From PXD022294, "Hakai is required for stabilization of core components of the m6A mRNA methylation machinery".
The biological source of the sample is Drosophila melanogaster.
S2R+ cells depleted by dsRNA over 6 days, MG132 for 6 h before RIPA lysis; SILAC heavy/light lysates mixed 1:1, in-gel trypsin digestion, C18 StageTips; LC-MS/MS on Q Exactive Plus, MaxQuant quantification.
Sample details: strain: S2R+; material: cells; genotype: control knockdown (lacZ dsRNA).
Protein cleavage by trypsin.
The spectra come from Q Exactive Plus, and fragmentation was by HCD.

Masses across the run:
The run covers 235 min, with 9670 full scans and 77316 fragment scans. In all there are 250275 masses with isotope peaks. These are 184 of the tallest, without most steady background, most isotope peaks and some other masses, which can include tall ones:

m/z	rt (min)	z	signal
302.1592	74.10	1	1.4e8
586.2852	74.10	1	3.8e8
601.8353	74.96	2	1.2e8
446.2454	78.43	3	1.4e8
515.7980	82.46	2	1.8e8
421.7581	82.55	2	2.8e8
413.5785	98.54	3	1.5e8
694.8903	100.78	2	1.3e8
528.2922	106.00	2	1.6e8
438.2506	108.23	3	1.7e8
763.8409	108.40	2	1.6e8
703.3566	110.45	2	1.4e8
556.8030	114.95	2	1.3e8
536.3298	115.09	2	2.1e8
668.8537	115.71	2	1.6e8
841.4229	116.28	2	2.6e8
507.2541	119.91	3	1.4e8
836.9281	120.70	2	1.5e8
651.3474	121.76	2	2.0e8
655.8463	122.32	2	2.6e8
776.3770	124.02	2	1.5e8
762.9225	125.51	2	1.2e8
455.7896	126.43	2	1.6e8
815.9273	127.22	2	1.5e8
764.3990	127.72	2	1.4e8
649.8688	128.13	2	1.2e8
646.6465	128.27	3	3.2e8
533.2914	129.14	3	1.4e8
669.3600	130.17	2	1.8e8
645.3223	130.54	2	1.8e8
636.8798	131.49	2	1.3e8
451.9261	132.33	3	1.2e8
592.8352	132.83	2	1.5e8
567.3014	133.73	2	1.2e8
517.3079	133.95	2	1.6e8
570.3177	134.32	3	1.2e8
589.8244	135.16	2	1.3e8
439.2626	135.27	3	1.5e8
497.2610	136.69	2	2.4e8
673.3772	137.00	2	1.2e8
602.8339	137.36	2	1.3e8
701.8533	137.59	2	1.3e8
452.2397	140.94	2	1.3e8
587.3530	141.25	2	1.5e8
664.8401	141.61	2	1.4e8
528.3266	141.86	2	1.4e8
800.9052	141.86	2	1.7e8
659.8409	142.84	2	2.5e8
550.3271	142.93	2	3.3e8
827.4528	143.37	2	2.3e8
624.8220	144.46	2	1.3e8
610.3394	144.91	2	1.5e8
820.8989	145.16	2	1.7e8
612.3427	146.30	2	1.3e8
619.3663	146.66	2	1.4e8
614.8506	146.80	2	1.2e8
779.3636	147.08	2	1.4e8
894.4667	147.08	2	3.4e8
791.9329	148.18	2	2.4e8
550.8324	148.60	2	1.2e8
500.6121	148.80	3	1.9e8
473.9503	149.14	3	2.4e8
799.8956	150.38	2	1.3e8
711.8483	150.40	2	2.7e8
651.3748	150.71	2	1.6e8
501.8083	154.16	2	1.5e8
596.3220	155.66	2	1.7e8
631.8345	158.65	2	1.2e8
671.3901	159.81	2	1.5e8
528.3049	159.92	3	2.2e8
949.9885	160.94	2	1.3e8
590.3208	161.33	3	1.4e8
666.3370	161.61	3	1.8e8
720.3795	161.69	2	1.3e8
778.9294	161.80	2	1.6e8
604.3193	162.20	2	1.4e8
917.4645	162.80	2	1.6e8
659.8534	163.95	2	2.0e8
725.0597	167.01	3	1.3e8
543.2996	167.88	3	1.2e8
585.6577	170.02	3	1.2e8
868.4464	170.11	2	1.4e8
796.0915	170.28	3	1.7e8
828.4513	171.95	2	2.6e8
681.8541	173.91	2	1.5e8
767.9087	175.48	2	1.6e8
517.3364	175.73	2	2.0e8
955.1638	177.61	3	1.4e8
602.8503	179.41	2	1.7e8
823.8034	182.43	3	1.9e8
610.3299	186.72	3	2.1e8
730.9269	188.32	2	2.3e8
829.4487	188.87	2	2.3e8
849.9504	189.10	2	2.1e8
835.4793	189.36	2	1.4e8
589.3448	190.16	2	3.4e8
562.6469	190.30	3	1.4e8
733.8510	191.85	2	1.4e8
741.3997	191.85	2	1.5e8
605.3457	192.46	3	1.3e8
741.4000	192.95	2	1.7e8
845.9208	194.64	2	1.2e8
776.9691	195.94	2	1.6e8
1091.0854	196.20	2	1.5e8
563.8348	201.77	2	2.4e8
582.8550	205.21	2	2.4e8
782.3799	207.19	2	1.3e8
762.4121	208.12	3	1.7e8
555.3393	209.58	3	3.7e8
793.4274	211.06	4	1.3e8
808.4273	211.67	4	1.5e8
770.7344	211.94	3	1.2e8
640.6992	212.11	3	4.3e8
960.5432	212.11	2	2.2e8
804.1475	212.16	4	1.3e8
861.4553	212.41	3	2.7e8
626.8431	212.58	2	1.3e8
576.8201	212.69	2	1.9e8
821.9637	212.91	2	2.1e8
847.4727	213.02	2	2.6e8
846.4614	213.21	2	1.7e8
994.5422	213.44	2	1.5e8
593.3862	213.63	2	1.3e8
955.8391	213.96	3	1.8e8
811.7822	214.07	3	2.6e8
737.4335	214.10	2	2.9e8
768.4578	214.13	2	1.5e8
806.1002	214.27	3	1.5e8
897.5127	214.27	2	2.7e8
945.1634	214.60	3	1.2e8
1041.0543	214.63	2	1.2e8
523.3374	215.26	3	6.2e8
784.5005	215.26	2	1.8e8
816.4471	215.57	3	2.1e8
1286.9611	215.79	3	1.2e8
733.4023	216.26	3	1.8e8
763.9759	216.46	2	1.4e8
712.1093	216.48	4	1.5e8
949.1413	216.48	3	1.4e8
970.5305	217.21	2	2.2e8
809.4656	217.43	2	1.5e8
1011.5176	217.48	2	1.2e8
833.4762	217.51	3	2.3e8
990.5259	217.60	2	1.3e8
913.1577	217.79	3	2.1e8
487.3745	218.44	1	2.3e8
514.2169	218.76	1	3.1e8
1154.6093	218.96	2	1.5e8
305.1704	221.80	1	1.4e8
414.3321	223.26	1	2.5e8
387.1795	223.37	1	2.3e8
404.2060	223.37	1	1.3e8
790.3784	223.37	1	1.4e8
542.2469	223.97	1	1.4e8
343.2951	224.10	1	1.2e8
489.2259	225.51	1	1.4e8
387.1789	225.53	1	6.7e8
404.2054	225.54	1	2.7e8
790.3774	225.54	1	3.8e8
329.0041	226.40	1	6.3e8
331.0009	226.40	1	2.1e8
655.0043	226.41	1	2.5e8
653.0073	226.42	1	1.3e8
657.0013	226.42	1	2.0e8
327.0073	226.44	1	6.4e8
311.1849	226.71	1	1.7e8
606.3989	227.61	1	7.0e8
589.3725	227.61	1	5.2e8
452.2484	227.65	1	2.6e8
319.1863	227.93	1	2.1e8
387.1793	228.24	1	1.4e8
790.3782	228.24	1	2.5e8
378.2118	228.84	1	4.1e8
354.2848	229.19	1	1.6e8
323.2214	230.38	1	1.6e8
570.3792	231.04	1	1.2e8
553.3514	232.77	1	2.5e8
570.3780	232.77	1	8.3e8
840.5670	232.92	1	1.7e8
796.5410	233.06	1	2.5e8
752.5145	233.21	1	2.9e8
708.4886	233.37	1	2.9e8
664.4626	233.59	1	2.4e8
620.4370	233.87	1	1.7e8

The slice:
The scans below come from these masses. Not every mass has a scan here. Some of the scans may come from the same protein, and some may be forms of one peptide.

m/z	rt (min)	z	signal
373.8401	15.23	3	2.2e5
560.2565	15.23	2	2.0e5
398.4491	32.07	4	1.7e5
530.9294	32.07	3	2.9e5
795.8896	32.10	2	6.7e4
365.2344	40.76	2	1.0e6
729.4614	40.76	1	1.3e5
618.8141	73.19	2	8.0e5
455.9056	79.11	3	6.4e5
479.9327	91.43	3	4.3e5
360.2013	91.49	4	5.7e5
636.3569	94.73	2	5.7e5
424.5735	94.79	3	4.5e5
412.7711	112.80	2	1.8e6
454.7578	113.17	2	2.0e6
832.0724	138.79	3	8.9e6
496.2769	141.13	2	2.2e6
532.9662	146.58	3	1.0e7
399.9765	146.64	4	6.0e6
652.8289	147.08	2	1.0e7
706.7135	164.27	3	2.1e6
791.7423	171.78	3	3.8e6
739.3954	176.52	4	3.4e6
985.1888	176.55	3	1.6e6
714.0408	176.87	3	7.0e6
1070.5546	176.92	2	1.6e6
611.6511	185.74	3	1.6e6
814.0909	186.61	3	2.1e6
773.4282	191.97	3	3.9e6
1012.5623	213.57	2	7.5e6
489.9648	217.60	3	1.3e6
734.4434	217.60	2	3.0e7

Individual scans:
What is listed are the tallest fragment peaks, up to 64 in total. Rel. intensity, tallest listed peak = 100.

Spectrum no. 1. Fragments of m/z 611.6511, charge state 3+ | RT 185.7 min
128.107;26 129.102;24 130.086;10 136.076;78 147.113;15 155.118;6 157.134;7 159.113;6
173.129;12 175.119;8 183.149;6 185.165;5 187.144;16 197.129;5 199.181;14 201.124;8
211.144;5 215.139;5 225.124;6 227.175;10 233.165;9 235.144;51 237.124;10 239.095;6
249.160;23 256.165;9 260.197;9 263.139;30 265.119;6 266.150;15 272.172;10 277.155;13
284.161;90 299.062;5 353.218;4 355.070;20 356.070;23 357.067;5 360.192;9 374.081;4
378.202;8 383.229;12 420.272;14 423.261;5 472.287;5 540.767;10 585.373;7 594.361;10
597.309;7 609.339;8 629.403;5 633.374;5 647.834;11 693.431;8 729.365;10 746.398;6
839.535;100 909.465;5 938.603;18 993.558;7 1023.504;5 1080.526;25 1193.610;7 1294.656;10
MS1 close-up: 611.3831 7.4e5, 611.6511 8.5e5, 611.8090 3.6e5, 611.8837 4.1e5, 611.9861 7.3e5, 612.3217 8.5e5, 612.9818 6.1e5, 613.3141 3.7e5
Proposed sequence: VYLYTIGNYHWYLK
Probability correct: 0.99
Alternative assignments: -
Source protein: Elongator complex protein 1 (Elp1, Q9VGK7)
Fragment ions: 147.113 is y1; 260.197 is y2; 423.261 is y3; 609.339 is y4; 746.398 is y5; 909.465 is y6; 1023.504 is y7; 1080.526 is y8; 540.767 is y8^2; 1193.610 is y9; 597.309 is y9^2; 1294.656 is y10; 647.834 is y10^2; 729.365 is y11^2; 263.139 is b2; 129.102 is y1-H2O; 130.086 is y1-NH3; 235.144 is a2; 360.192 is int. LYT-H2O; 378.202 is int. LYT; 136.076 is Imm-Y

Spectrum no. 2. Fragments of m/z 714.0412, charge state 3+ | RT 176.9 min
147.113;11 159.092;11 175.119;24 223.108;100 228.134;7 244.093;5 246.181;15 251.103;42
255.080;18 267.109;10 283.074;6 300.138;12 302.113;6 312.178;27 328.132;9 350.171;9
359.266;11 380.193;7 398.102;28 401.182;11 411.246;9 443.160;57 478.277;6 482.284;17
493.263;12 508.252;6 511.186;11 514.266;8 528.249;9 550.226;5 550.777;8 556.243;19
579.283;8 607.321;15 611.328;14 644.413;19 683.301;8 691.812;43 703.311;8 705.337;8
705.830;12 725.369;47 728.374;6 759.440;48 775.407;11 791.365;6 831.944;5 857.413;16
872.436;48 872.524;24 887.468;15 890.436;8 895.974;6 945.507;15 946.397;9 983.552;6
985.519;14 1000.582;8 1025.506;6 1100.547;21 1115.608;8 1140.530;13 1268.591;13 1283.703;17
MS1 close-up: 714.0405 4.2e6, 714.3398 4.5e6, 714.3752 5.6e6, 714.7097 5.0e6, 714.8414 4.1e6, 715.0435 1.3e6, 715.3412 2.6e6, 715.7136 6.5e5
Proposed sequence: SYVQLHEPADQIDWVIVK
Probability correct: 0.99
Alternative assignments: -
Source protein: Elongator complex protein 1 (Elp1, Q9VGK7)
Fragment ions: 147.113 is y1; 246.181 is y2; 359.266 is y3; 644.413 is y5; 759.440 is y6; 872.524 is y7; 1000.582 is y8; 1115.608 is y9; 1283.703 is y11; 775.407 is y13^2; 831.944 is y14^2; 895.974 is y15^2; 945.507 is y16^2; 251.103 is b2; 350.171 is b3; 728.374 is b6; 857.413 is b7; 1025.506 is b9; 1140.530 is b10; 1268.591 is b11; 983.552 is y8-NH3; 887.468 is y15-NH3^2; 223.108 is a2; 228.134 is int. VQ; 244.093 is int. DQ; 267.109 is int. HE; 302.113 is int. DW; 380.193 is int. LHE; 401.182 is int. DWV; 478.277 is int. VQLH; 508.252 is int. QLHE; 514.266 is int. IDWV; 159.092 is Imm-W
Another precursor seems to contribute: C[Nethylmaleimide]VDLFNEAVHR (2+, m/z 714.34): 175.119 is y1; 312.178 is y2; 328.132 is b2; 411.246 is y3; 443.160 is b3; 482.284 is y4; 556.243 is b4; 611.328 is y5; 703.311 is b5; 725.369 is y6; 872.436 is y7; 946.397 is b7; 985.519 is y8; 1100.547 is y9

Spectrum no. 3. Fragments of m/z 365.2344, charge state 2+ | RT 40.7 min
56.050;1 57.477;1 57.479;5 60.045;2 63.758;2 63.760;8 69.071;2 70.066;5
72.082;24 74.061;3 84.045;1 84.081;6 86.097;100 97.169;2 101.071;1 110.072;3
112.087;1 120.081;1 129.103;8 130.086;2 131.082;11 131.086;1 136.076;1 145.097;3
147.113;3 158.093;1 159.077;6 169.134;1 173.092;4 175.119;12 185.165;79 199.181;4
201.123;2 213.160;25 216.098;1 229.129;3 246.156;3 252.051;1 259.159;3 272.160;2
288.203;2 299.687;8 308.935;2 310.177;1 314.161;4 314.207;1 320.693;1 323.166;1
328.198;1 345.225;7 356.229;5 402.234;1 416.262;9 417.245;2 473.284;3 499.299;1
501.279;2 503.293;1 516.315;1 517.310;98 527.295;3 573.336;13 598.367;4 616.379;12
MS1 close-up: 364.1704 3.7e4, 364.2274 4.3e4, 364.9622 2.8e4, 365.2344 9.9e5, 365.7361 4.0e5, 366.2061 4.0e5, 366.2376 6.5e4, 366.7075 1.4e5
Proposed sequence: IVTAVAR
Probability correct: 0.95
Alternative assignments: -
Source protein: Elongator complex protein 1 (Elp1, Q9VGK7)
Fragment ions: 175.119 is y1; 246.156 is y2; 345.225 is y3; 416.262 is y4; 517.310 is y5; 259.159 is y5^2; 616.379 is y6; 213.160 is b2; 314.207 is b3; 158.093 is y1-NH3; 229.129 is y2-NH3; 328.198 is y3-NH3; 499.299 is y5-H2O; 598.367 is y6-H2O; 299.687 is y6-H2O^2; 185.165 is a2; 356.229 is prec-H2O^2; 145.097 is int. TA-CO; 173.092 is int. TA; 201.123 is int. VT; 272.160 is int. VTA; 72.082 is Imm-V; 74.061 is Imm-T; 86.097 is Imm-L/I; 112.087 is Imm-R-NH3
Another precursor seems to contribute: SAGVELR (2+, m/z 366.21): 159.077 is b2; 216.098 is b3; 288.203 is y2; 417.245 is y3; 516.315 is y4; 573.336 is y5

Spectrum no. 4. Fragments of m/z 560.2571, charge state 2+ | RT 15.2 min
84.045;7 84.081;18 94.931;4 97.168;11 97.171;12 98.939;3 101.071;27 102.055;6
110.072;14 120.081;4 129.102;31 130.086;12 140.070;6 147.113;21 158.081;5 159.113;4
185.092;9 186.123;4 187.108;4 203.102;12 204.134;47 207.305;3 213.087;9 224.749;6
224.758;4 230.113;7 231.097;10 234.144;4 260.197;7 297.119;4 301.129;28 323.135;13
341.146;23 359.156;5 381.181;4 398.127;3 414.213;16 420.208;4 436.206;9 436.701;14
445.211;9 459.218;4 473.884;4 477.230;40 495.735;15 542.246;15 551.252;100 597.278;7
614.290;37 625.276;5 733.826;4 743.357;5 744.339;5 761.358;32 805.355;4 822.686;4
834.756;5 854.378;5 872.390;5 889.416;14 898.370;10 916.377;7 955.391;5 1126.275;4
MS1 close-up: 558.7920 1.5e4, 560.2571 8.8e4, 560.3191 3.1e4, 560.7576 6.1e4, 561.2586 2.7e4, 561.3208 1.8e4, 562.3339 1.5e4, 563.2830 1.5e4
Proposed sequence: ETQFHGSEGK
Probability correct: 0.99
Alternative assignments: -
Source protein: Elongator complex protein 1 (Elp1, Q9VGK7)
Fragment ions: 147.113 is y1; 204.134 is y2; 420.208 is y4; 477.230 is y5; 614.290 is y6; 761.358 is y7; 381.181 is y7^2; 889.416 is y8; 445.211 is y8^2; 495.735 is y9^2; 231.097 is b2; 359.156 is b3; 916.377 is b8; 129.102 is y1-H2O; 130.086 is y1-NH3; 186.123 is y2-H2O; 187.108 is y2-NH3; 459.218 is y5-H2O; 230.113 is y5-H2O^2; 872.390 is y8-NH3; 436.206 is y8-H2O^2; 436.701 is y8-NH3^2; 213.087 is b2-H2O; 341.146 is b3-H2O; 625.276 is b5-H2O; 898.370 is b8-H2O; 955.391 is b9-H2O; 102.055 is a1; 203.102 is a2; 551.252 is prec-H2O^2; 84.045 is Imm-E-H2O; 84.081 is Imm-K-NH3; 101.071 is Imm-Q; 110.072 is Imm-H; 120.081 is Imm-F

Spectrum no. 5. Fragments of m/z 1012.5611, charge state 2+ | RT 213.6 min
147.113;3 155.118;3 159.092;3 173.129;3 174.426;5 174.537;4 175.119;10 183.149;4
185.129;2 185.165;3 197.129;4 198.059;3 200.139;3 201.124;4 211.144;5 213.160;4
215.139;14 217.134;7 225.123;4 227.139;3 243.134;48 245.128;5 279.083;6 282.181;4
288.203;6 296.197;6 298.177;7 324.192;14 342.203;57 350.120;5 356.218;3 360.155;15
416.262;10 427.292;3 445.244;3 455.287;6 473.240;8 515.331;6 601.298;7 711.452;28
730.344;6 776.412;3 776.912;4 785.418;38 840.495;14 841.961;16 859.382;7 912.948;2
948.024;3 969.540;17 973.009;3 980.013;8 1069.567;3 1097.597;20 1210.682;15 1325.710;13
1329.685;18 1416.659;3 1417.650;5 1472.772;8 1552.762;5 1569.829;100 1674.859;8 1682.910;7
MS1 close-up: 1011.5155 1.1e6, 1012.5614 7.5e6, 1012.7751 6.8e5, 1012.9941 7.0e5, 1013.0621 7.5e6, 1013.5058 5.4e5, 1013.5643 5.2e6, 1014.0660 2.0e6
Proposed sequence: ELVLPFDLQEEPVVQLR
Probability correct: 0.99
Alternative assignments: -
Source protein: Elongator complex protein 1 (Elp1, Q9VGK7)
Fragment ions: 175.119 is y1; 288.203 is y2; 416.262 is y3; 515.331 is y4; 711.452 is y6; 840.495 is y7; 969.540 is y8; 1097.597 is y9; 1210.682 is y10; 1325.710 is y11; 1472.772 is y12; 1569.829 is y13; 785.418 is y13^2; 1682.910 is y14; 841.961 is y14^2; 243.134 is b2; 342.203 is b3; 455.287 is b4; 776.412 is y13-H2O^2; 776.912 is y13-NH3^2; 225.123 is b2-H2O; 324.192 is b3-H2O; 215.139 is a2; 427.292 is a4; 183.149 is int. LP-CO; 185.165 is int. LV-CO; 197.129 is int. PV; 211.144 is int. LP; 213.160 is int. LV; 217.134 is int. PF-CO; 245.128 is int. PF; 296.197 is int. PVV; 360.155 is int. PFD; 473.240 is int. LPFD; 601.298 is int. PFDLQ; 730.344 is int. PFDLQE

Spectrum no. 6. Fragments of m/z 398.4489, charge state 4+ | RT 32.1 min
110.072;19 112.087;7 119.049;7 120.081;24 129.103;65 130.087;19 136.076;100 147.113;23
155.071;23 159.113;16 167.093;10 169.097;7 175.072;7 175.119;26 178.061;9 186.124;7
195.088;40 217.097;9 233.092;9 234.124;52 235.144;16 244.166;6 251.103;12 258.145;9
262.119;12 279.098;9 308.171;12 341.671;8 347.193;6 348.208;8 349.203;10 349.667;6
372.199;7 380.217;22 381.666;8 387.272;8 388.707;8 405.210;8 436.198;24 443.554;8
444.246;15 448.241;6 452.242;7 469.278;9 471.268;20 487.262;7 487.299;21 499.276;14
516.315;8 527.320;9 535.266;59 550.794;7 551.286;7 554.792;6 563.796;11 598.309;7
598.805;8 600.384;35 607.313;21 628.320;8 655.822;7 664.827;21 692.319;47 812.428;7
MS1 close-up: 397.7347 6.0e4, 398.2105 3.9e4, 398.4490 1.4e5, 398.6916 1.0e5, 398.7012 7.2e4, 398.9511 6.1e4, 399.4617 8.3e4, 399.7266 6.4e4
Proposed sequence: VYDSEGKLNHTAEK
Probability correct: 0.99
Alternative assignments: -
Source protein: Elongator complex protein 1 (Elp1, Q9VGK7)
Fragment ions: 147.113 is y1; 347.193 is y3; 448.241 is y4; 812.428 is y7; 499.276 is y9^2; 563.796 is y10^2; 607.313 is y11^2; 405.210 is y11^3; 664.827 is y12^2; 443.554 is y12^3; 129.103 is y1-H2O; 130.087 is y1-NH3; 258.145 is y2-H2O; 554.792 is y10-H2O^2; 598.309 is y11-H2O^2; 598.805 is y11-NH3^2; 655.822 is y12-H2O^2; 381.666 is b7-NH3^2; 235.144 is a2; 110.072 is Imm-H; 136.076 is Imm-Y

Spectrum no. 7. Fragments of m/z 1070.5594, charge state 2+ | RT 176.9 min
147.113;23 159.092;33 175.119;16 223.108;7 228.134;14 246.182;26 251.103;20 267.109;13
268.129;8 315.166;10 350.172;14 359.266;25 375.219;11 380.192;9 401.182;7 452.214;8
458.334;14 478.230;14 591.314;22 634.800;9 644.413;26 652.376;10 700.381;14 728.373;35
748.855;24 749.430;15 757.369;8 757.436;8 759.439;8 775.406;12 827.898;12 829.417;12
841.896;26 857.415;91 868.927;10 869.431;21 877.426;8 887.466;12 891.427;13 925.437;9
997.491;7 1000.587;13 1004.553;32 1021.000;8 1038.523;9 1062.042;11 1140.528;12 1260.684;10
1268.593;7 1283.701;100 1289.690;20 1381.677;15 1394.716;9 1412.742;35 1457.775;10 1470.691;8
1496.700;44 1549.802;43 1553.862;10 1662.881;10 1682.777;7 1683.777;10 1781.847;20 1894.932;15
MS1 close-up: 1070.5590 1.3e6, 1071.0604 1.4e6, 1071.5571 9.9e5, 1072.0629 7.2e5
The same neutral mass as scan 2, in a different charge state and at about the same time. Recurring here: that scan's y1, y2, y3, y5, y6, y8, y11 and y13^2.
Proposed sequence: SYVQLHEPADQIDWVIVK
Probability correct: 0.99
Alternative assignments: -
Source protein: Elongator complex protein 1 (Elp1, Q9VGK7)
Fragment ions: 147.113 is y1; 246.182 is y2; 359.266 is y3; 458.334 is y4; 644.413 is y5; 759.439 is y6; 1000.587 is y8; 1283.701 is y11; 1412.742 is y12; 1549.802 is y13; 775.406 is y13^2; 1662.881 is y14; 251.103 is b2; 350.172 is b3; 478.230 is b4; 591.314 is b5; 728.373 is b6; 857.415 is b7; 1140.528 is b10; 1268.593 is b11; 634.800 is b11^2; 1381.677 is b12; 1496.700 is b13; 748.855 is b13^2; 1682.777 is b14; 841.896 is b14^2; 1781.847 is b15; 891.427 is b15^2; 1894.932 is b16; 887.466 is y15-NH3^2; 223.108 is a2; 700.381 is a6; 829.417 is a7; 1062.042 is prec-NH3^2; 228.134 is int. VQ; 267.109 is int. HE; 380.192 is int. LHE; 401.182 is int. DWV; 159.092 is Imm-W; 1683.777 is b14 M+1

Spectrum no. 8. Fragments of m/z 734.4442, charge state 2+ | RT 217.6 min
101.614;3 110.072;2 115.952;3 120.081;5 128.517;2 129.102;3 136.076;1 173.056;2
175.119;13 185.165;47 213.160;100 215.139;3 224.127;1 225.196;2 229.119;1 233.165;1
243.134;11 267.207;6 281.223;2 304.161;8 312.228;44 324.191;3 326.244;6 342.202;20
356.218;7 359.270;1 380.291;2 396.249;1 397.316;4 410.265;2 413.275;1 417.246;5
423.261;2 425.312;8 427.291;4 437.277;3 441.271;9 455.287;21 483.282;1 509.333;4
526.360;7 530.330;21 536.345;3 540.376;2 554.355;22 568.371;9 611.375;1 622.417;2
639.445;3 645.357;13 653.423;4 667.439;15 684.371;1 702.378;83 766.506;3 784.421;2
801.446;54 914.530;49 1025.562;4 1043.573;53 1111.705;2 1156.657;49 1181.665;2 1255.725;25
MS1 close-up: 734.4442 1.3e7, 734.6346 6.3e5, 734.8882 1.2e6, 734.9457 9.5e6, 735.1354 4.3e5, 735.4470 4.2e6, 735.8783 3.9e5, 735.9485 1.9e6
Proposed sequence: VLVLELVGDLLER
Probability correct: 0.99
Alternative assignments: -
Source protein: Elongator complex protein 1 (Elp1, Q9VGK7)
Fragment ions: 175.119 is y1; 304.161 is y2; 417.246 is y3; 530.330 is y4; 645.357 is y5; 702.378 is y6; 801.446 is y7; 914.530 is y8; 1043.573 is y9; 1156.657 is y10; 1255.725 is y11; 213.160 is b2; 312.228 is b3; 425.312 is b4; 554.355 is b5; 667.439 is b6; 766.506 is b7; 684.371 is y6-H2O; 784.421 is y7-NH3; 1025.562 is y9-H2O; 536.345 is b5-H2O; 185.165 is a2; 397.316 is a4; 526.360 is a5; 639.445 is a6; 173.056 is int. GD; 215.139 is int. LE-CO; 229.119 is int. DL; 243.134 is int. LE; 324.191 is int. VLE-H2O; 326.244 is int. LVL; 342.202 is int. VLE; 356.218 is int. LEL; 455.287 is int. LVLE

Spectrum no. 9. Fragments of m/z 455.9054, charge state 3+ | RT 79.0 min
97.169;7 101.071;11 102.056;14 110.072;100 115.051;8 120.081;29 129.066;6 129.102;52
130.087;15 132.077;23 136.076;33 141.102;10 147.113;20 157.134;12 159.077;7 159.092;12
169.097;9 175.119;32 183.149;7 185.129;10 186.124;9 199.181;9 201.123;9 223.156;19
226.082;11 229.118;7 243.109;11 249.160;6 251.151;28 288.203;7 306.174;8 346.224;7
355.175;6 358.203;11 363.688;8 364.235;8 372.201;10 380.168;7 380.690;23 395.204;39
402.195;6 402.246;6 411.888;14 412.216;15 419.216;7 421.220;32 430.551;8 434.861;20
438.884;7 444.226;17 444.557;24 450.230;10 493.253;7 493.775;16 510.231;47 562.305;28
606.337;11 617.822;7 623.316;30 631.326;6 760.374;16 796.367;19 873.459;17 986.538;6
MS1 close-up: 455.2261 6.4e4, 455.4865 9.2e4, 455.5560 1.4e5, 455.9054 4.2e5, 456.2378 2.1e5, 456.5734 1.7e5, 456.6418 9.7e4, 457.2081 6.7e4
Proposed sequence: NQHLLHIDGYR
Probability correct: 0.99
Alternative assignments: -
Source protein: Elongator complex protein 1 (Elp1, Q9VGK7)
Fragment ions: 175.119 is y1; 395.204 is y3; 510.231 is y4; 623.316 is y5; 760.374 is y6; 380.690 is y6^2; 873.459 is y7; 986.538 is y8; 493.775 is y8^2; 562.305 is y9^2; 243.109 is b2; 380.168 is b3; 493.253 is b4; 606.337 is b5; 372.201 is b6^2; 617.822 is y10-NH3^2; 226.082 is b2-NH3; 363.688 is b6-NH3^2; 450.230 is prec-NH3^3; 201.123 is int. ID-CO; 223.156 is int. HL-CO; 229.118 is int. ID; 251.151 is int. HL; 364.235 is int. HLL; 101.071 is Imm-Q; 110.072 is Imm-H; 136.076 is Imm-Y

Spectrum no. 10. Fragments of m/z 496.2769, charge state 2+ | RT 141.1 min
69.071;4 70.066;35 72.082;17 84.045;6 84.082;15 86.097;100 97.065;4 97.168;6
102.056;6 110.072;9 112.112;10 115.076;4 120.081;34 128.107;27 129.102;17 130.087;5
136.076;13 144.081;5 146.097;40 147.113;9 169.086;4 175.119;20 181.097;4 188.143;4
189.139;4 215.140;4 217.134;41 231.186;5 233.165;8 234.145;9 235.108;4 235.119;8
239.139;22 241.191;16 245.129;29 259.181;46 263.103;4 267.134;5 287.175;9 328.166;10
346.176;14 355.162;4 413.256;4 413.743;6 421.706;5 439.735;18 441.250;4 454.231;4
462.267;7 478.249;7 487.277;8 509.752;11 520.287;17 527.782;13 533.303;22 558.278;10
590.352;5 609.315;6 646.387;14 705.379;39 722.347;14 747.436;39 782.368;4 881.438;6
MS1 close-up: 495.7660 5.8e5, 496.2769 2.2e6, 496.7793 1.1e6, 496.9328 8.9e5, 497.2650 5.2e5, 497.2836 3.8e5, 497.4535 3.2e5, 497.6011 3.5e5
Proposed sequence: unassigned

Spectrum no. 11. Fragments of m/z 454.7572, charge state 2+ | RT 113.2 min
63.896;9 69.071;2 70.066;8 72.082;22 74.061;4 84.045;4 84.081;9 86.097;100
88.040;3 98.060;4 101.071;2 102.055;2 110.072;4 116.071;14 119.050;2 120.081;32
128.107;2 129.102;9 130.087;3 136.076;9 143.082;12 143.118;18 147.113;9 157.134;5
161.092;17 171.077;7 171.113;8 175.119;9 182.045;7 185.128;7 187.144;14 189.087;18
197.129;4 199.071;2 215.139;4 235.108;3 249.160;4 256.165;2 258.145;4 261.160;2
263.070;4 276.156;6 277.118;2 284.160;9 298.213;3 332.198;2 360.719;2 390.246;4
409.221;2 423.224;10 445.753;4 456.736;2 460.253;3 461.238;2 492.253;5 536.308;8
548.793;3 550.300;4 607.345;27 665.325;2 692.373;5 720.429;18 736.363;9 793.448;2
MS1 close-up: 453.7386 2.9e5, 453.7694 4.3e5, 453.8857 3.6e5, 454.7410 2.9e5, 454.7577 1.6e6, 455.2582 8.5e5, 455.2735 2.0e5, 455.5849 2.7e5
Proposed sequence: STIALFEK
Probability correct: 0.99
Alternative assignments: -
Source protein: Elongator complex protein 1 (Elp1, Q9VGK7)
Fragment ions: 147.113 is y1; 276.156 is y2; 423.224 is y3; 536.308 is y4; 607.345 is y5; 720.429 is y6; 360.719 is y6^2; 189.087 is b2; 129.102 is y1-H2O; 130.087 is y1-NH3; 258.145 is y2-H2O; 171.077 is b2-H2O; 284.160 is b3-H2O; 161.092 is a2; 445.753 is prec-H2O^2; 157.134 is int. IA-CO; 185.128 is int. IA; 187.144 is int. TI-CO; 197.129 is int. TI-H2O; 215.139 is int. TI; 261.160 is int. LF; 277.118 is int. FE; 298.213 is int. IAL; 332.198 is int. ALF; 461.238 is int. ALFE; 74.061 is Imm-T; 84.045 is Imm-E-H2O; 84.081 is Imm-K-NH3; 86.097 is Imm-L/I; 102.055 is Imm-E; 120.081 is Imm-F

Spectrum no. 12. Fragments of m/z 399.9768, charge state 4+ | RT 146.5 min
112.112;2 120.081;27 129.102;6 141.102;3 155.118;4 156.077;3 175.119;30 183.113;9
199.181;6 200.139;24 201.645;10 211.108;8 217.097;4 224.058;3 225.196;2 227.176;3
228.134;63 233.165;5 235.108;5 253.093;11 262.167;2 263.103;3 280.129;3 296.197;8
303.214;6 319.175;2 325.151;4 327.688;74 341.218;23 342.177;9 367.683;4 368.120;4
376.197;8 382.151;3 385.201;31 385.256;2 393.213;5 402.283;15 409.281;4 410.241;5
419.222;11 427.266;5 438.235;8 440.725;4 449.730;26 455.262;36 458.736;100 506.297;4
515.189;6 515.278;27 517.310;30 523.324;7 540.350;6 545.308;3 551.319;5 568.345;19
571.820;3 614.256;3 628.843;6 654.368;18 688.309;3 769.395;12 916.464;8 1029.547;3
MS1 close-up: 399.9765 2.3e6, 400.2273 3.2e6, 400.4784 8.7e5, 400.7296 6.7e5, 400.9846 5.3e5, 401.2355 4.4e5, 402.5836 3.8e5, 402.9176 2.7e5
Proposed sequence: INLNIIFDHDVKR
Probability correct: 0.99
Alternative assignments: -
Source protein: Elongator complex protein 1 (Elp1, Q9VGK7)
Fragment ions: 175.119 is y1; 303.214 is y2; 402.283 is y3; 201.645 is y3^2; 517.310 is y4; 654.368 is y5; 327.688 is y5^2; 769.395 is y6; 385.201 is y6^2; 916.464 is y7; 458.736 is y7^2; 1029.547 is y8; 515.278 is y8^2; 571.820 is y9^2; 628.843 is y10^2; 228.134 is b2; 341.218 is b3; 455.262 is b4; 568.345 is b5; 385.256 is y3-NH3; 319.175 is y5-NH3^2; 376.197 is y6-H2O^2; 449.730 is y7-H2O^2; 211.108 is b2-NH3; 438.235 is b4-NH3; 551.319 is b5-NH3; 200.139 is a2; 427.266 is a4; 540.350 is a5; 199.181 is int. II-CO; 227.176 is int. II; 235.108 is int. FD-CO; 253.093 is int. DH; 263.103 is int. FD; 342.177 is int. NLN; 368.120 is int. DHD; 515.189 is int. FDHD; 120.081 is Imm-F

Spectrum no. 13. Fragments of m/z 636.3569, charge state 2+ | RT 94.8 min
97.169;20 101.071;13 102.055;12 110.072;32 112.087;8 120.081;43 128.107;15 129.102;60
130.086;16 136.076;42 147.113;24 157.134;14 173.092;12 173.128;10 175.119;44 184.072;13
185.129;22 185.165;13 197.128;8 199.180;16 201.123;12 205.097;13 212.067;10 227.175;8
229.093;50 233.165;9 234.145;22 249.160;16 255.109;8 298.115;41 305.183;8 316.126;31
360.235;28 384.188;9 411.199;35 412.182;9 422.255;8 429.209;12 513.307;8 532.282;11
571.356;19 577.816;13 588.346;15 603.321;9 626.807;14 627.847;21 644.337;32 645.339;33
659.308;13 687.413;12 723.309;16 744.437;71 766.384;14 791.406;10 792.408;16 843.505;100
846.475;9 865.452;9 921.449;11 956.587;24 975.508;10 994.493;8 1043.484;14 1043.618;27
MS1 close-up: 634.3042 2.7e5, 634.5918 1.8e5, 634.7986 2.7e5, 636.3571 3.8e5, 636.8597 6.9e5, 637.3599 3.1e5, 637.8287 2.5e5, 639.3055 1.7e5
Proposed sequence: NNSIVGVIDGKR
Probability correct: 0.99
Alternative assignments: -
Source protein: Elongator complex protein 1 (Elp1, Q9VGK7)
Fragment ions: 175.119 is y1; 360.235 is y3; 588.346 is y5; 687.413 is y6; 744.437 is y7; 843.505 is y8; 422.255 is y8^2; 956.587 is y9; 1043.618 is y10; 229.093 is b2; 316.126 is b3; 429.209 is b4; 513.307 is y10-H2O^2; 212.067 is b2-NH3; 298.115 is b3-H2O; 411.199 is b4-H2O; 412.182 is b4-NH3; 627.847 is prec-NH3^2; 173.128 is int. SI-CO; 201.123 is int. SI; 112.087 is Imm-R-NH3

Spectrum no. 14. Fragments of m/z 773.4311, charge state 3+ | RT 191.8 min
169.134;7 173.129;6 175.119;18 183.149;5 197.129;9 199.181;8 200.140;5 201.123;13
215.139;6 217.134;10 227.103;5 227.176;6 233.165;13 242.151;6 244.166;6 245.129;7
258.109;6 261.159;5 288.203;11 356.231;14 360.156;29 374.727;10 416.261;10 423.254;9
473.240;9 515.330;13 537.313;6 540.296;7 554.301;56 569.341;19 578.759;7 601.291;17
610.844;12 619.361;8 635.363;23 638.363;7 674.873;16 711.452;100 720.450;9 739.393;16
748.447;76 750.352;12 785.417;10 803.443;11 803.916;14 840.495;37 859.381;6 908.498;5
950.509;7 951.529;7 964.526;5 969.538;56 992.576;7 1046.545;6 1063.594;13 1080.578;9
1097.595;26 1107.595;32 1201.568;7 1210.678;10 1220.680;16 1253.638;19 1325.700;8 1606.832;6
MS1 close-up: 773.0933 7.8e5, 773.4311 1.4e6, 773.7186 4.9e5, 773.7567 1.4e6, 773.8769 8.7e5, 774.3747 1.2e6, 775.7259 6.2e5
Proposed sequence: HRELVLPFDLQEEPVVQLR with an M+1 precursor
Probability correct: 0.99
Alternative assignments: -
Source protein: Elongator complex protein 1 (Elp1, Q9VGK7)
Fragment ions: 175.119 is y1; 288.203 is y2; 416.261 is y3; 515.330 is y4; 711.452 is y6; 356.231 is y6^2; 840.495 is y7; 969.538 is y8; 1097.595 is y9; 1210.678 is y10; 1325.700 is y11; 785.417 is y13^2; 635.363 is b5; 748.447 is b6; 374.727 is b6^2; 423.254 is b7^2; 992.576 is b8; 1107.595 is b9; 554.301 is b9^2; 1220.680 is b10; 610.844 is b10^2; 674.873 is b11^2; 739.393 is b12^2; 1606.832 is b13; 803.916 is b13^2; 951.529 is y8-H2O; 1080.578 is y9-NH3; 540.296 is y9-H2O^2; 720.450 is a6; 169.134 is int. PV-CO; 197.129 is int. PV; 217.134 is int. PF-CO; 227.103 is int. EP; 242.151 is int. LQ; 245.129 is int. PF; 258.109 is int. QE; 360.156 is int. PFD; 473.240 is int. LPFD

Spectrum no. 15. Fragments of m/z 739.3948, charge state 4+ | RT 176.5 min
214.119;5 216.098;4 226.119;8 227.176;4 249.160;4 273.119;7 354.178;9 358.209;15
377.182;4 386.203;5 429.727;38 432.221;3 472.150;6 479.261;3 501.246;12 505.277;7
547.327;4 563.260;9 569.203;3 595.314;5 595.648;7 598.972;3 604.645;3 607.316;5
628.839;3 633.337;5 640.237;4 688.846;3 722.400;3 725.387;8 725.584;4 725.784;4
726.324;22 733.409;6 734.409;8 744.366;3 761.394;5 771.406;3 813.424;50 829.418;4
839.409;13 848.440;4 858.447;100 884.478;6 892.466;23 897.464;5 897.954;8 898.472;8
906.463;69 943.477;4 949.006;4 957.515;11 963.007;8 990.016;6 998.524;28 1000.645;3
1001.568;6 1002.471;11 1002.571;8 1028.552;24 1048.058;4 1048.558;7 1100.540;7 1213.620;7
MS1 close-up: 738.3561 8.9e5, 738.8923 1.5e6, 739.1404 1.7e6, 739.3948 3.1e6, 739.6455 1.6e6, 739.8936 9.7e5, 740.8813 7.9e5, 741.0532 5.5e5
Proposed sequence: SANLKDSVVWRPTGNWIAVPQQFPNK with an M+2 precursor
Probability correct: 0.90
Alternative assignments: -
Source protein: Elongator complex protein 1 (Elp1, Q9VGK7)
Fragment ions: 358.209 is y3; 505.277 is y4; 633.337 is y5; 761.394 is y6; 858.447 is y7; 429.727 is y7^2; 957.515 is y8; 479.261 is y8^2; 1028.552 is y9; 273.119 is b3; 386.203 is b4; 628.839 is b11^2; 813.424 is b15^2; 906.463 is b16^2; 604.645 is b16^3; 963.007 is b17^2; 998.524 is b18^2; 1048.058 is b19^2; 744.366 is y6-NH3; 897.464 is b9-NH3; 897.954 is b16-NH3^2; 990.016 is b18-NH3^2; 226.119 is int. PQ; 354.178 is int. PQQ; 501.246 is int. PQQF; 898.472 is b9-NH3 M+1; 1048.558 is b19^2 M+1

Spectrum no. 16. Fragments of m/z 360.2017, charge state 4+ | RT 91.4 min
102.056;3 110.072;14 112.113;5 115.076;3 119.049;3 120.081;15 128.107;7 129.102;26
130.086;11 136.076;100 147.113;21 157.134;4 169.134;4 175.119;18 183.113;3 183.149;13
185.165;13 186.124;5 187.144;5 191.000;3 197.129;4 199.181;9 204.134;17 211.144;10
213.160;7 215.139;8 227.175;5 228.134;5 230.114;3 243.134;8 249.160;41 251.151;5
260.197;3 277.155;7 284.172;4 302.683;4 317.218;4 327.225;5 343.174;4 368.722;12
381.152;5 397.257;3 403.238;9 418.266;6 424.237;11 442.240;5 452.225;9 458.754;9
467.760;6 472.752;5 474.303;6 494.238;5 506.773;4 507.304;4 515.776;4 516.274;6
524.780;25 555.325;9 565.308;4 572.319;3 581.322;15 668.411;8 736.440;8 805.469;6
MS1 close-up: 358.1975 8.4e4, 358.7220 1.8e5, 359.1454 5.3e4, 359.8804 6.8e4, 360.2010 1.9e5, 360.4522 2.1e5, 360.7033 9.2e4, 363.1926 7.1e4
Proposed sequence: IYLNEHIHTLGK
Probability correct: 0.99
Alternative assignments: -
Source protein: Elongator complex protein 1 (Elp1, Q9VGK7)
Fragment ions: 147.113 is y1; 204.134 is y2; 317.218 is y3; 418.266 is y4; 555.325 is y5; 668.411 is y6; 805.469 is y7; 403.238 is y7^2; 467.760 is y8^2; 524.780 is y9^2; 581.322 is y10^2; 277.155 is b2; 442.240 is b7^2; 129.102 is y1-H2O; 130.086 is y1-NH3; 186.124 is y2-H2O; 458.754 is y8-H2O^2; 515.776 is y9-H2O^2; 572.319 is y10-H2O^2; 249.160 is a2; 187.144 is int. TL-CO; 197.129 is int. TL-H2O; 215.139 is int. TL; 228.134 is int. LN; 251.151 is int. HI; 381.152 is int. NEH; 494.238 is int. LNEH; 102.056 is Imm-E; 110.072 is Imm-H; 136.076 is Imm-Y

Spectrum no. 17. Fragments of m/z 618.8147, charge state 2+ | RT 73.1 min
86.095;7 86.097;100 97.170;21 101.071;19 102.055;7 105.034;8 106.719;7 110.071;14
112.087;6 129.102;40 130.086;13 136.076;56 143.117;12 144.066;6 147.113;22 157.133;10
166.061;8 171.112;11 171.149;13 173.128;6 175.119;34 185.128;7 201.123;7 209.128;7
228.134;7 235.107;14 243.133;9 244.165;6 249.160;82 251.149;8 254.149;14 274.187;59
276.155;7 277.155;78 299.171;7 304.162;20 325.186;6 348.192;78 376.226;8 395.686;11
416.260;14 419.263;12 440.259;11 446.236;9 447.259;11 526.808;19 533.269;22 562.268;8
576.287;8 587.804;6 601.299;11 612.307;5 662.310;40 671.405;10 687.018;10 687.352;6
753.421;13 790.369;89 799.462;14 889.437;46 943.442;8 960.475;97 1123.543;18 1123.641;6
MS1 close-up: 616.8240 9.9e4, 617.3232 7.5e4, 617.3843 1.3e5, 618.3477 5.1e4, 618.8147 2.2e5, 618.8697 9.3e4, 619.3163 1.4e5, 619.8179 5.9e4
Proposed sequence: IYAVQESGDVR
Probability correct: 0.99
Alternative assignments: -
Source protein: Elongator complex protein 1 (Elp1, Q9VGK7)
Fragment ions: 175.119 is y1; 274.187 is y2; 446.236 is y4; 533.269 is y5; 662.310 is y6; 790.369 is y7; 395.686 is y7^2; 889.437 is y8; 960.475 is y9; 1123.543 is y10; 562.268 is y10^2; 277.155 is b2; 348.192 is b3; 447.259 is b4; 943.442 is y9-NH3; 249.160 is a2; 419.263 is a4; 143.117 is int. AV-CO; 171.112 is int. AV; 228.134 is int. VQ; 235.107 is int. YA; 299.171 is int. AVQ; 86.097 is Imm-L/I; 101.071 is Imm-Q; 102.055 is Imm-E; 112.087 is Imm-R-NH3; 136.076 is Imm-Y

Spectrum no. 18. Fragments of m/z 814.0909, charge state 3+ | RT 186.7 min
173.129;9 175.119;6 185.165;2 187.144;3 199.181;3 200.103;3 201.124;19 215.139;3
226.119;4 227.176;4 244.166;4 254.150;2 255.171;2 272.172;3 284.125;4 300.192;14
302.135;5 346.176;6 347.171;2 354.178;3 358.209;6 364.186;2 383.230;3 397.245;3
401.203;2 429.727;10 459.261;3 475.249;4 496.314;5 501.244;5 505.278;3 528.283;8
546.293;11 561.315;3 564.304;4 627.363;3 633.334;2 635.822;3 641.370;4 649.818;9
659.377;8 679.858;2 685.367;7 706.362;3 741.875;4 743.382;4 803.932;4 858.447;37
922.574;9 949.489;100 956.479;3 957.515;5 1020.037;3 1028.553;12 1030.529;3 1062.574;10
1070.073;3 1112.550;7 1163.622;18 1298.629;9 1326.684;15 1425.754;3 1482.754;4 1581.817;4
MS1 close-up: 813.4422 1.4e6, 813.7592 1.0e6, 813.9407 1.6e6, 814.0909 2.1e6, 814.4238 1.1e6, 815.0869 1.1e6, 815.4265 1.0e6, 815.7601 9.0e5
Proposed sequence: DSVVWRPTGNWIAVPQQFPNK with an M+1 precursor
Probability correct: 0.99
Alternative assignments: -
Source protein: Elongator complex protein 1 (Elp1, Q9VGK7)
Fragment ions: 358.209 is y3; 505.278 is y4; 633.334 is y5; 858.447 is y7; 429.727 is y7^2; 957.515 is y8; 1028.553 is y9; 1020.037 is y17^2; 302.135 is b3; 401.203 is b4; 743.382 is b6; 1112.550 is b10; 1298.629 is b11; 649.818 is b11^2; 706.362 is b12^2; 1482.754 is b13; 741.875 is b13^2; 1581.817 is b14; 284.125 is b3-H2O; 354.178 is int. PQQ; 501.244 is int. PQQF

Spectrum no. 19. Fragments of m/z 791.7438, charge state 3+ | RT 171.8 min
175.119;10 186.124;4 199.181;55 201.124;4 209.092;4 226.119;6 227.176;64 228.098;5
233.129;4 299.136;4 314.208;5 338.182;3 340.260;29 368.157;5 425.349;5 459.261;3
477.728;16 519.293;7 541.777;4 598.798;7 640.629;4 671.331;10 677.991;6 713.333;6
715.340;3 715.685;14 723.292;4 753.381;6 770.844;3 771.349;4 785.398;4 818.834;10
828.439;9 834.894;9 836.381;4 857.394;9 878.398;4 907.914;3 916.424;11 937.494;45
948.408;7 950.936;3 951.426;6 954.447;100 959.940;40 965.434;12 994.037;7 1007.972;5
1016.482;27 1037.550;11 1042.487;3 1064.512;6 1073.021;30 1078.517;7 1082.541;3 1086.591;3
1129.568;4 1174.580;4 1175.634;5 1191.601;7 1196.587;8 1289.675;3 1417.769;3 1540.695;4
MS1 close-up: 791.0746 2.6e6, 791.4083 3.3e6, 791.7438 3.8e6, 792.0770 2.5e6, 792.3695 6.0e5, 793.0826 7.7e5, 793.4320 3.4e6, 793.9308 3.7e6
Proposed sequence: LLLLSYKDNDNKPGEWFYR with an M+2 precursor
Probability correct: 0.99
Alternative assignments: -
Source protein: Elongator complex protein 1 (Elp1, Q9VGK7)
Fragment ions: 175.119 is y1; 338.182 is y2; 671.331 is y4; 857.394 is y6; 954.447 is y7; 477.728 is y7^2; 1082.541 is y8; 541.777 is y8^2; 1196.587 is y9; 598.798 is y9^2; 713.333 is y11^2; 1540.695 is y12; 770.844 is y12^2; 834.894 is y13^2; 916.424 is y14^2; 959.940 is y15^2; 1016.482 is y16^2; 677.991 is y16^3; 1073.021 is y17^2; 715.685 is y17^3; 1129.568 is y18^2; 753.381 is y18^3; 227.176 is b2; 340.260 is b3; 1175.634 is b10; 1289.675 is b11; 1417.769 is b12; 907.914 is y14-NH3^2; 950.936 is y15-H2O^2; 951.426 is y15-NH3^2; 1007.972 is y16-NH3^2; 199.181 is a2; 785.398 is prec-NH3^3; 201.124 is int. LS; 314.208 is int. LLS; 771.349 is y12^2 M+1

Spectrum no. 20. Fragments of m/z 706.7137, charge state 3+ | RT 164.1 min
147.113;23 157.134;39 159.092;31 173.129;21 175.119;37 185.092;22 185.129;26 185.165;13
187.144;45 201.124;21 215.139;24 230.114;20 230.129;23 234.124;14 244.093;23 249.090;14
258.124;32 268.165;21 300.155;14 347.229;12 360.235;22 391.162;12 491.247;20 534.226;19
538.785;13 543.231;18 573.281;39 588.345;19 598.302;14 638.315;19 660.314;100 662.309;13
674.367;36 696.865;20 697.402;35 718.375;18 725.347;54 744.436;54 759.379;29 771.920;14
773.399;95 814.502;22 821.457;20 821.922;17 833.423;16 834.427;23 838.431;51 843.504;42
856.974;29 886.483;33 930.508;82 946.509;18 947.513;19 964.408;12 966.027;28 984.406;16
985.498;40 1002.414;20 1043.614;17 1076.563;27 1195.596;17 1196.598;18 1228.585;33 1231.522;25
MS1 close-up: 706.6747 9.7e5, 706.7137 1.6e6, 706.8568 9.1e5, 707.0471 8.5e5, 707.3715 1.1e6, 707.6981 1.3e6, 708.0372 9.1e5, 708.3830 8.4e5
Proposed sequence: WAFAVDRNNSIVGVIDGKR with an M+1 precursor
Probability correct: 0.99
Alternative assignments: -
Source protein: Elongator complex protein 1 (Elp1, Q9VGK7)
Fragment ions: 175.119 is y1; 360.235 is y3; 588.345 is y5; 744.436 is y7; 843.504 is y8; 1043.614 is y10; 771.920 is y14^2; 821.457 is y15^2; 856.974 is y16^2; 930.508 is y17^2; 966.027 is y18^2; 258.124 is b2; 230.129 is a2; 159.092 is Imm-W

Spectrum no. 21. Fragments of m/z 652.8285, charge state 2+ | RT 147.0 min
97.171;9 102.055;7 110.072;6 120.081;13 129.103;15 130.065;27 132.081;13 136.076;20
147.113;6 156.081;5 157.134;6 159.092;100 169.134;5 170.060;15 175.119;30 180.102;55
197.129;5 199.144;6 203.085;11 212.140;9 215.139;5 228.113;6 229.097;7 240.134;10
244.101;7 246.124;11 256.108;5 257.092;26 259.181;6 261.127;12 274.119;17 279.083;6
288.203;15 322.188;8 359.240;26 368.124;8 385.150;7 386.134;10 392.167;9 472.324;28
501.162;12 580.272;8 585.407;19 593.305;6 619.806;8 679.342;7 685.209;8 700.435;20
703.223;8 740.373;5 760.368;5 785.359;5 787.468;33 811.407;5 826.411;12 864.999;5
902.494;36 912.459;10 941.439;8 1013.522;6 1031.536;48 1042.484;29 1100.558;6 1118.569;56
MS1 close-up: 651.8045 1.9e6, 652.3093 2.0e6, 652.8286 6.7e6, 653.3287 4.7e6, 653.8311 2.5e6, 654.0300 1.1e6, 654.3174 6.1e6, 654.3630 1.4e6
Proposed sequence: WSEDSDILAIR
Probability correct: 0.99
Alternative assignments: -
Source protein: Elongator complex protein 1 (Elp1, Q9VGK7)
Fragment ions: 175.119 is y1; 288.203 is y2; 359.240 is y3; 472.324 is y4; 585.407 is y5; 700.435 is y6; 787.468 is y7; 902.494 is y8; 1031.536 is y9; 1118.569 is y10; 274.119 is b2; 1013.522 is y9-H2O; 1100.558 is y10-H2O; 256.108 is b2-H2O; 385.150 is b3-H2O; 246.124 is a2; 102.055 is Imm-E; 159.092 is Imm-W
Another precursor seems to contribute: M[Oxidation]MITAFPSSFR (2+, m/z 652.31): 279.083 is b2; 322.188 is y2; 392.167 is b3; 593.305 is y5; 740.373 is y6; 811.407 is y7; 912.459 is y8

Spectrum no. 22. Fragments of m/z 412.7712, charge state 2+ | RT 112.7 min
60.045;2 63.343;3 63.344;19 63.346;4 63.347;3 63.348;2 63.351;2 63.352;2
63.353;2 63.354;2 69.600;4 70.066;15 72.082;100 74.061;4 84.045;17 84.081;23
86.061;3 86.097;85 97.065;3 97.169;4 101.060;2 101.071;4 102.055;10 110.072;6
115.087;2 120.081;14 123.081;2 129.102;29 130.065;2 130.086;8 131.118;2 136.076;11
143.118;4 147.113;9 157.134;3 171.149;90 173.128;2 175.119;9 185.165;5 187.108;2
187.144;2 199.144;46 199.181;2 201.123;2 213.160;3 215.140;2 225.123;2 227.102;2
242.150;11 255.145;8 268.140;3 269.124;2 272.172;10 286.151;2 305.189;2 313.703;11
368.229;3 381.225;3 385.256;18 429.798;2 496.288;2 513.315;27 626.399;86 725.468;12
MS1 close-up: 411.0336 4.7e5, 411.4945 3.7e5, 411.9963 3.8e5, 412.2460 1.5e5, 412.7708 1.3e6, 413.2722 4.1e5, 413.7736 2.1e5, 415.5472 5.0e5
Proposed sequence: VVLQLPR
Probability correct: 0.99
Alternative assignments: -
Source protein: Elongator complex protein 1 (Elp1, Q9VGK7)
Fragment ions: 175.119 is y1; 272.172 is y2; 385.256 is y3; 513.315 is y4; 626.399 is y5; 313.703 is y5^2; 725.468 is y6; 199.144 is b2; 255.145 is y2-NH3; 368.229 is y3-NH3; 496.288 is y4-NH3; 305.189 is y5-NH3^2; 171.149 is a2; 185.165 is int. VL-CO; 213.160 is int. VL; 242.150 is int. LQ; 70.066 is Imm-P; 72.082 is Imm-V; 84.045 is Imm-Q-NH3; 86.097 is Imm-L/I; 101.071 is Imm-Q

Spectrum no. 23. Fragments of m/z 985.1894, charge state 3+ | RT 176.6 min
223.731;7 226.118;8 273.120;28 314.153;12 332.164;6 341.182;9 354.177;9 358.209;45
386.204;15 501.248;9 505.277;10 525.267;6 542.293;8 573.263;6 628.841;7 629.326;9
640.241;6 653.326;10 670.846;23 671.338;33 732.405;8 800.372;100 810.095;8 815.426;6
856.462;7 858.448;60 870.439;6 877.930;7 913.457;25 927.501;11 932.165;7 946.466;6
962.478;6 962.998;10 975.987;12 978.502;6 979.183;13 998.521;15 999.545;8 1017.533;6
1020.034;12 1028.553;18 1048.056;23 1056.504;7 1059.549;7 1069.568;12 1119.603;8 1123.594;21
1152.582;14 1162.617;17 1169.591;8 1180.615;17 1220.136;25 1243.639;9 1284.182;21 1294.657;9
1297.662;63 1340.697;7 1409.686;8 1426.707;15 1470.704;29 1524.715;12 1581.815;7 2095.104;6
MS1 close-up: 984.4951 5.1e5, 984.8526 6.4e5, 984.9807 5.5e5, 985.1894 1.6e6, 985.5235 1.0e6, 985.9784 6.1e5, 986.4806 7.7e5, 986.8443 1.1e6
Proposed sequence: SANLKDSVVWRPTGNWIAVPQQFPNK with an M+1 precursor
Probability correct: 0.90
Alternative assignments: -
Source protein: Elongator complex protein 1 (Elp1, Q9VGK7)
Fragment ions: 358.209 is y3; 505.277 is y4; 858.448 is y7; 1028.553 is y9; 1020.034 is y17^2; 1069.568 is y18^2; 1162.617 is y20^2; 1220.136 is y21^2; 1284.182 is y22^2; 932.165 is y24^3; 273.120 is b3; 386.204 is b4; 629.326 is b6; 815.426 is b8; 628.841 is b11^2; 962.998 is b17^2; 998.521 is b18^2; 2095.104 is b19; 1048.056 is b19^2; 341.182 is y3-NH3; 1581.815 is y14-H2O; 979.183 is prec-NH3^3; 354.177 is int. PQQ; 501.248 is int. PQQF

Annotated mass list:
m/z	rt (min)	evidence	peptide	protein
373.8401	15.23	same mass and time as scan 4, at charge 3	ETQFHGSEGK	Elp1
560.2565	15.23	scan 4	ETQFHGSEGK	Elp1
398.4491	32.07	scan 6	VYDSEGKLNHTAEK	Elp1
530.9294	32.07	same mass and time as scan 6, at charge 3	VYDSEGKLNHTAEK	Elp1
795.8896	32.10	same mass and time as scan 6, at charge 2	VYDSEGKLNHTAEK	Elp1
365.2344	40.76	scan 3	IVTAVAR	Elp1
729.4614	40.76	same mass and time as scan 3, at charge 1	IVTAVAR	Elp1
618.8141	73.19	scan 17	IYAVQESGDVR	Elp1
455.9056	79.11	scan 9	NQHLLHIDGYR	Elp1
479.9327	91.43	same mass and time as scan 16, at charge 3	IYLNEHIHTLGK	Elp1
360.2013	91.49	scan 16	IYLNEHIHTLGK	Elp1
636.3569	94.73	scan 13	NNSIVGVIDGKR	Elp1
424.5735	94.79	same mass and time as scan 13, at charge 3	NNSIVGVIDGKR	Elp1
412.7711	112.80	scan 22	VVLQLPR	Elp1
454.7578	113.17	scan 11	STIALFEK	Elp1
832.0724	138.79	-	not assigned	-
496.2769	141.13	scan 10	not assigned	-
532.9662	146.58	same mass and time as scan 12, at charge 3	INLNIIFDHDVKR	Elp1
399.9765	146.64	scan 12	INLNIIFDHDVKR	Elp1
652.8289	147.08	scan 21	WSEDSDILAIR	Elp1
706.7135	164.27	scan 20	WAFAVDRNNSIVGVIDGKR with an M+1 precursor	Elp1
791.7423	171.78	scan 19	LLLLSYKDNDNKPGEWFYR with an M+2 precursor	Elp1
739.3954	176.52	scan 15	SANLKDSVVWRPTGNWIAVPQQFPNK with an M+2 precursor	Elp1
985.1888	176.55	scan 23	SANLKDSVVWRPTGNWIAVPQQFPNK with an M+1 precursor	Elp1
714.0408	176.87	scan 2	SYVQLHEPADQIDWVIVK	Elp1
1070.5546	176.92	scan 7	SYVQLHEPADQIDWVIVK	Elp1
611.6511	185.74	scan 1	VYLYTIGNYHWYLK	Elp1
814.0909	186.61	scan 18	DSVVWRPTGNWIAVPQQFPNK with an M+1 precursor	Elp1
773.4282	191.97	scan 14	HRELVLPFDLQEEPVVQLR with an M+1 precursor	Elp1
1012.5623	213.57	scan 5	ELVLPFDLQEEPVVQLR	Elp1
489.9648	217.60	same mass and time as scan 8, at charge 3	VLVLELVGDLLER	Elp1
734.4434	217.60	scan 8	VLVLELVGDLLER	Elp1

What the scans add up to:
- Scans 1, 2, 3, 4, 5, 6, 7, 8, 9, 11, 12, 13, 14, 15, 16, 17, 18, 19, 20, 21, 22 and 23: 20 peptides of Elongator complex protein 1 (Elp1, Q9VGK7). These scans cover residues 43-53, 159-168, 217-264, 269-298, 307-320, 360-378, 423-434, 476-494, 544-561, 577-587, 632-638, 642-648, 658-670 and 685-697 of its 1252 residues.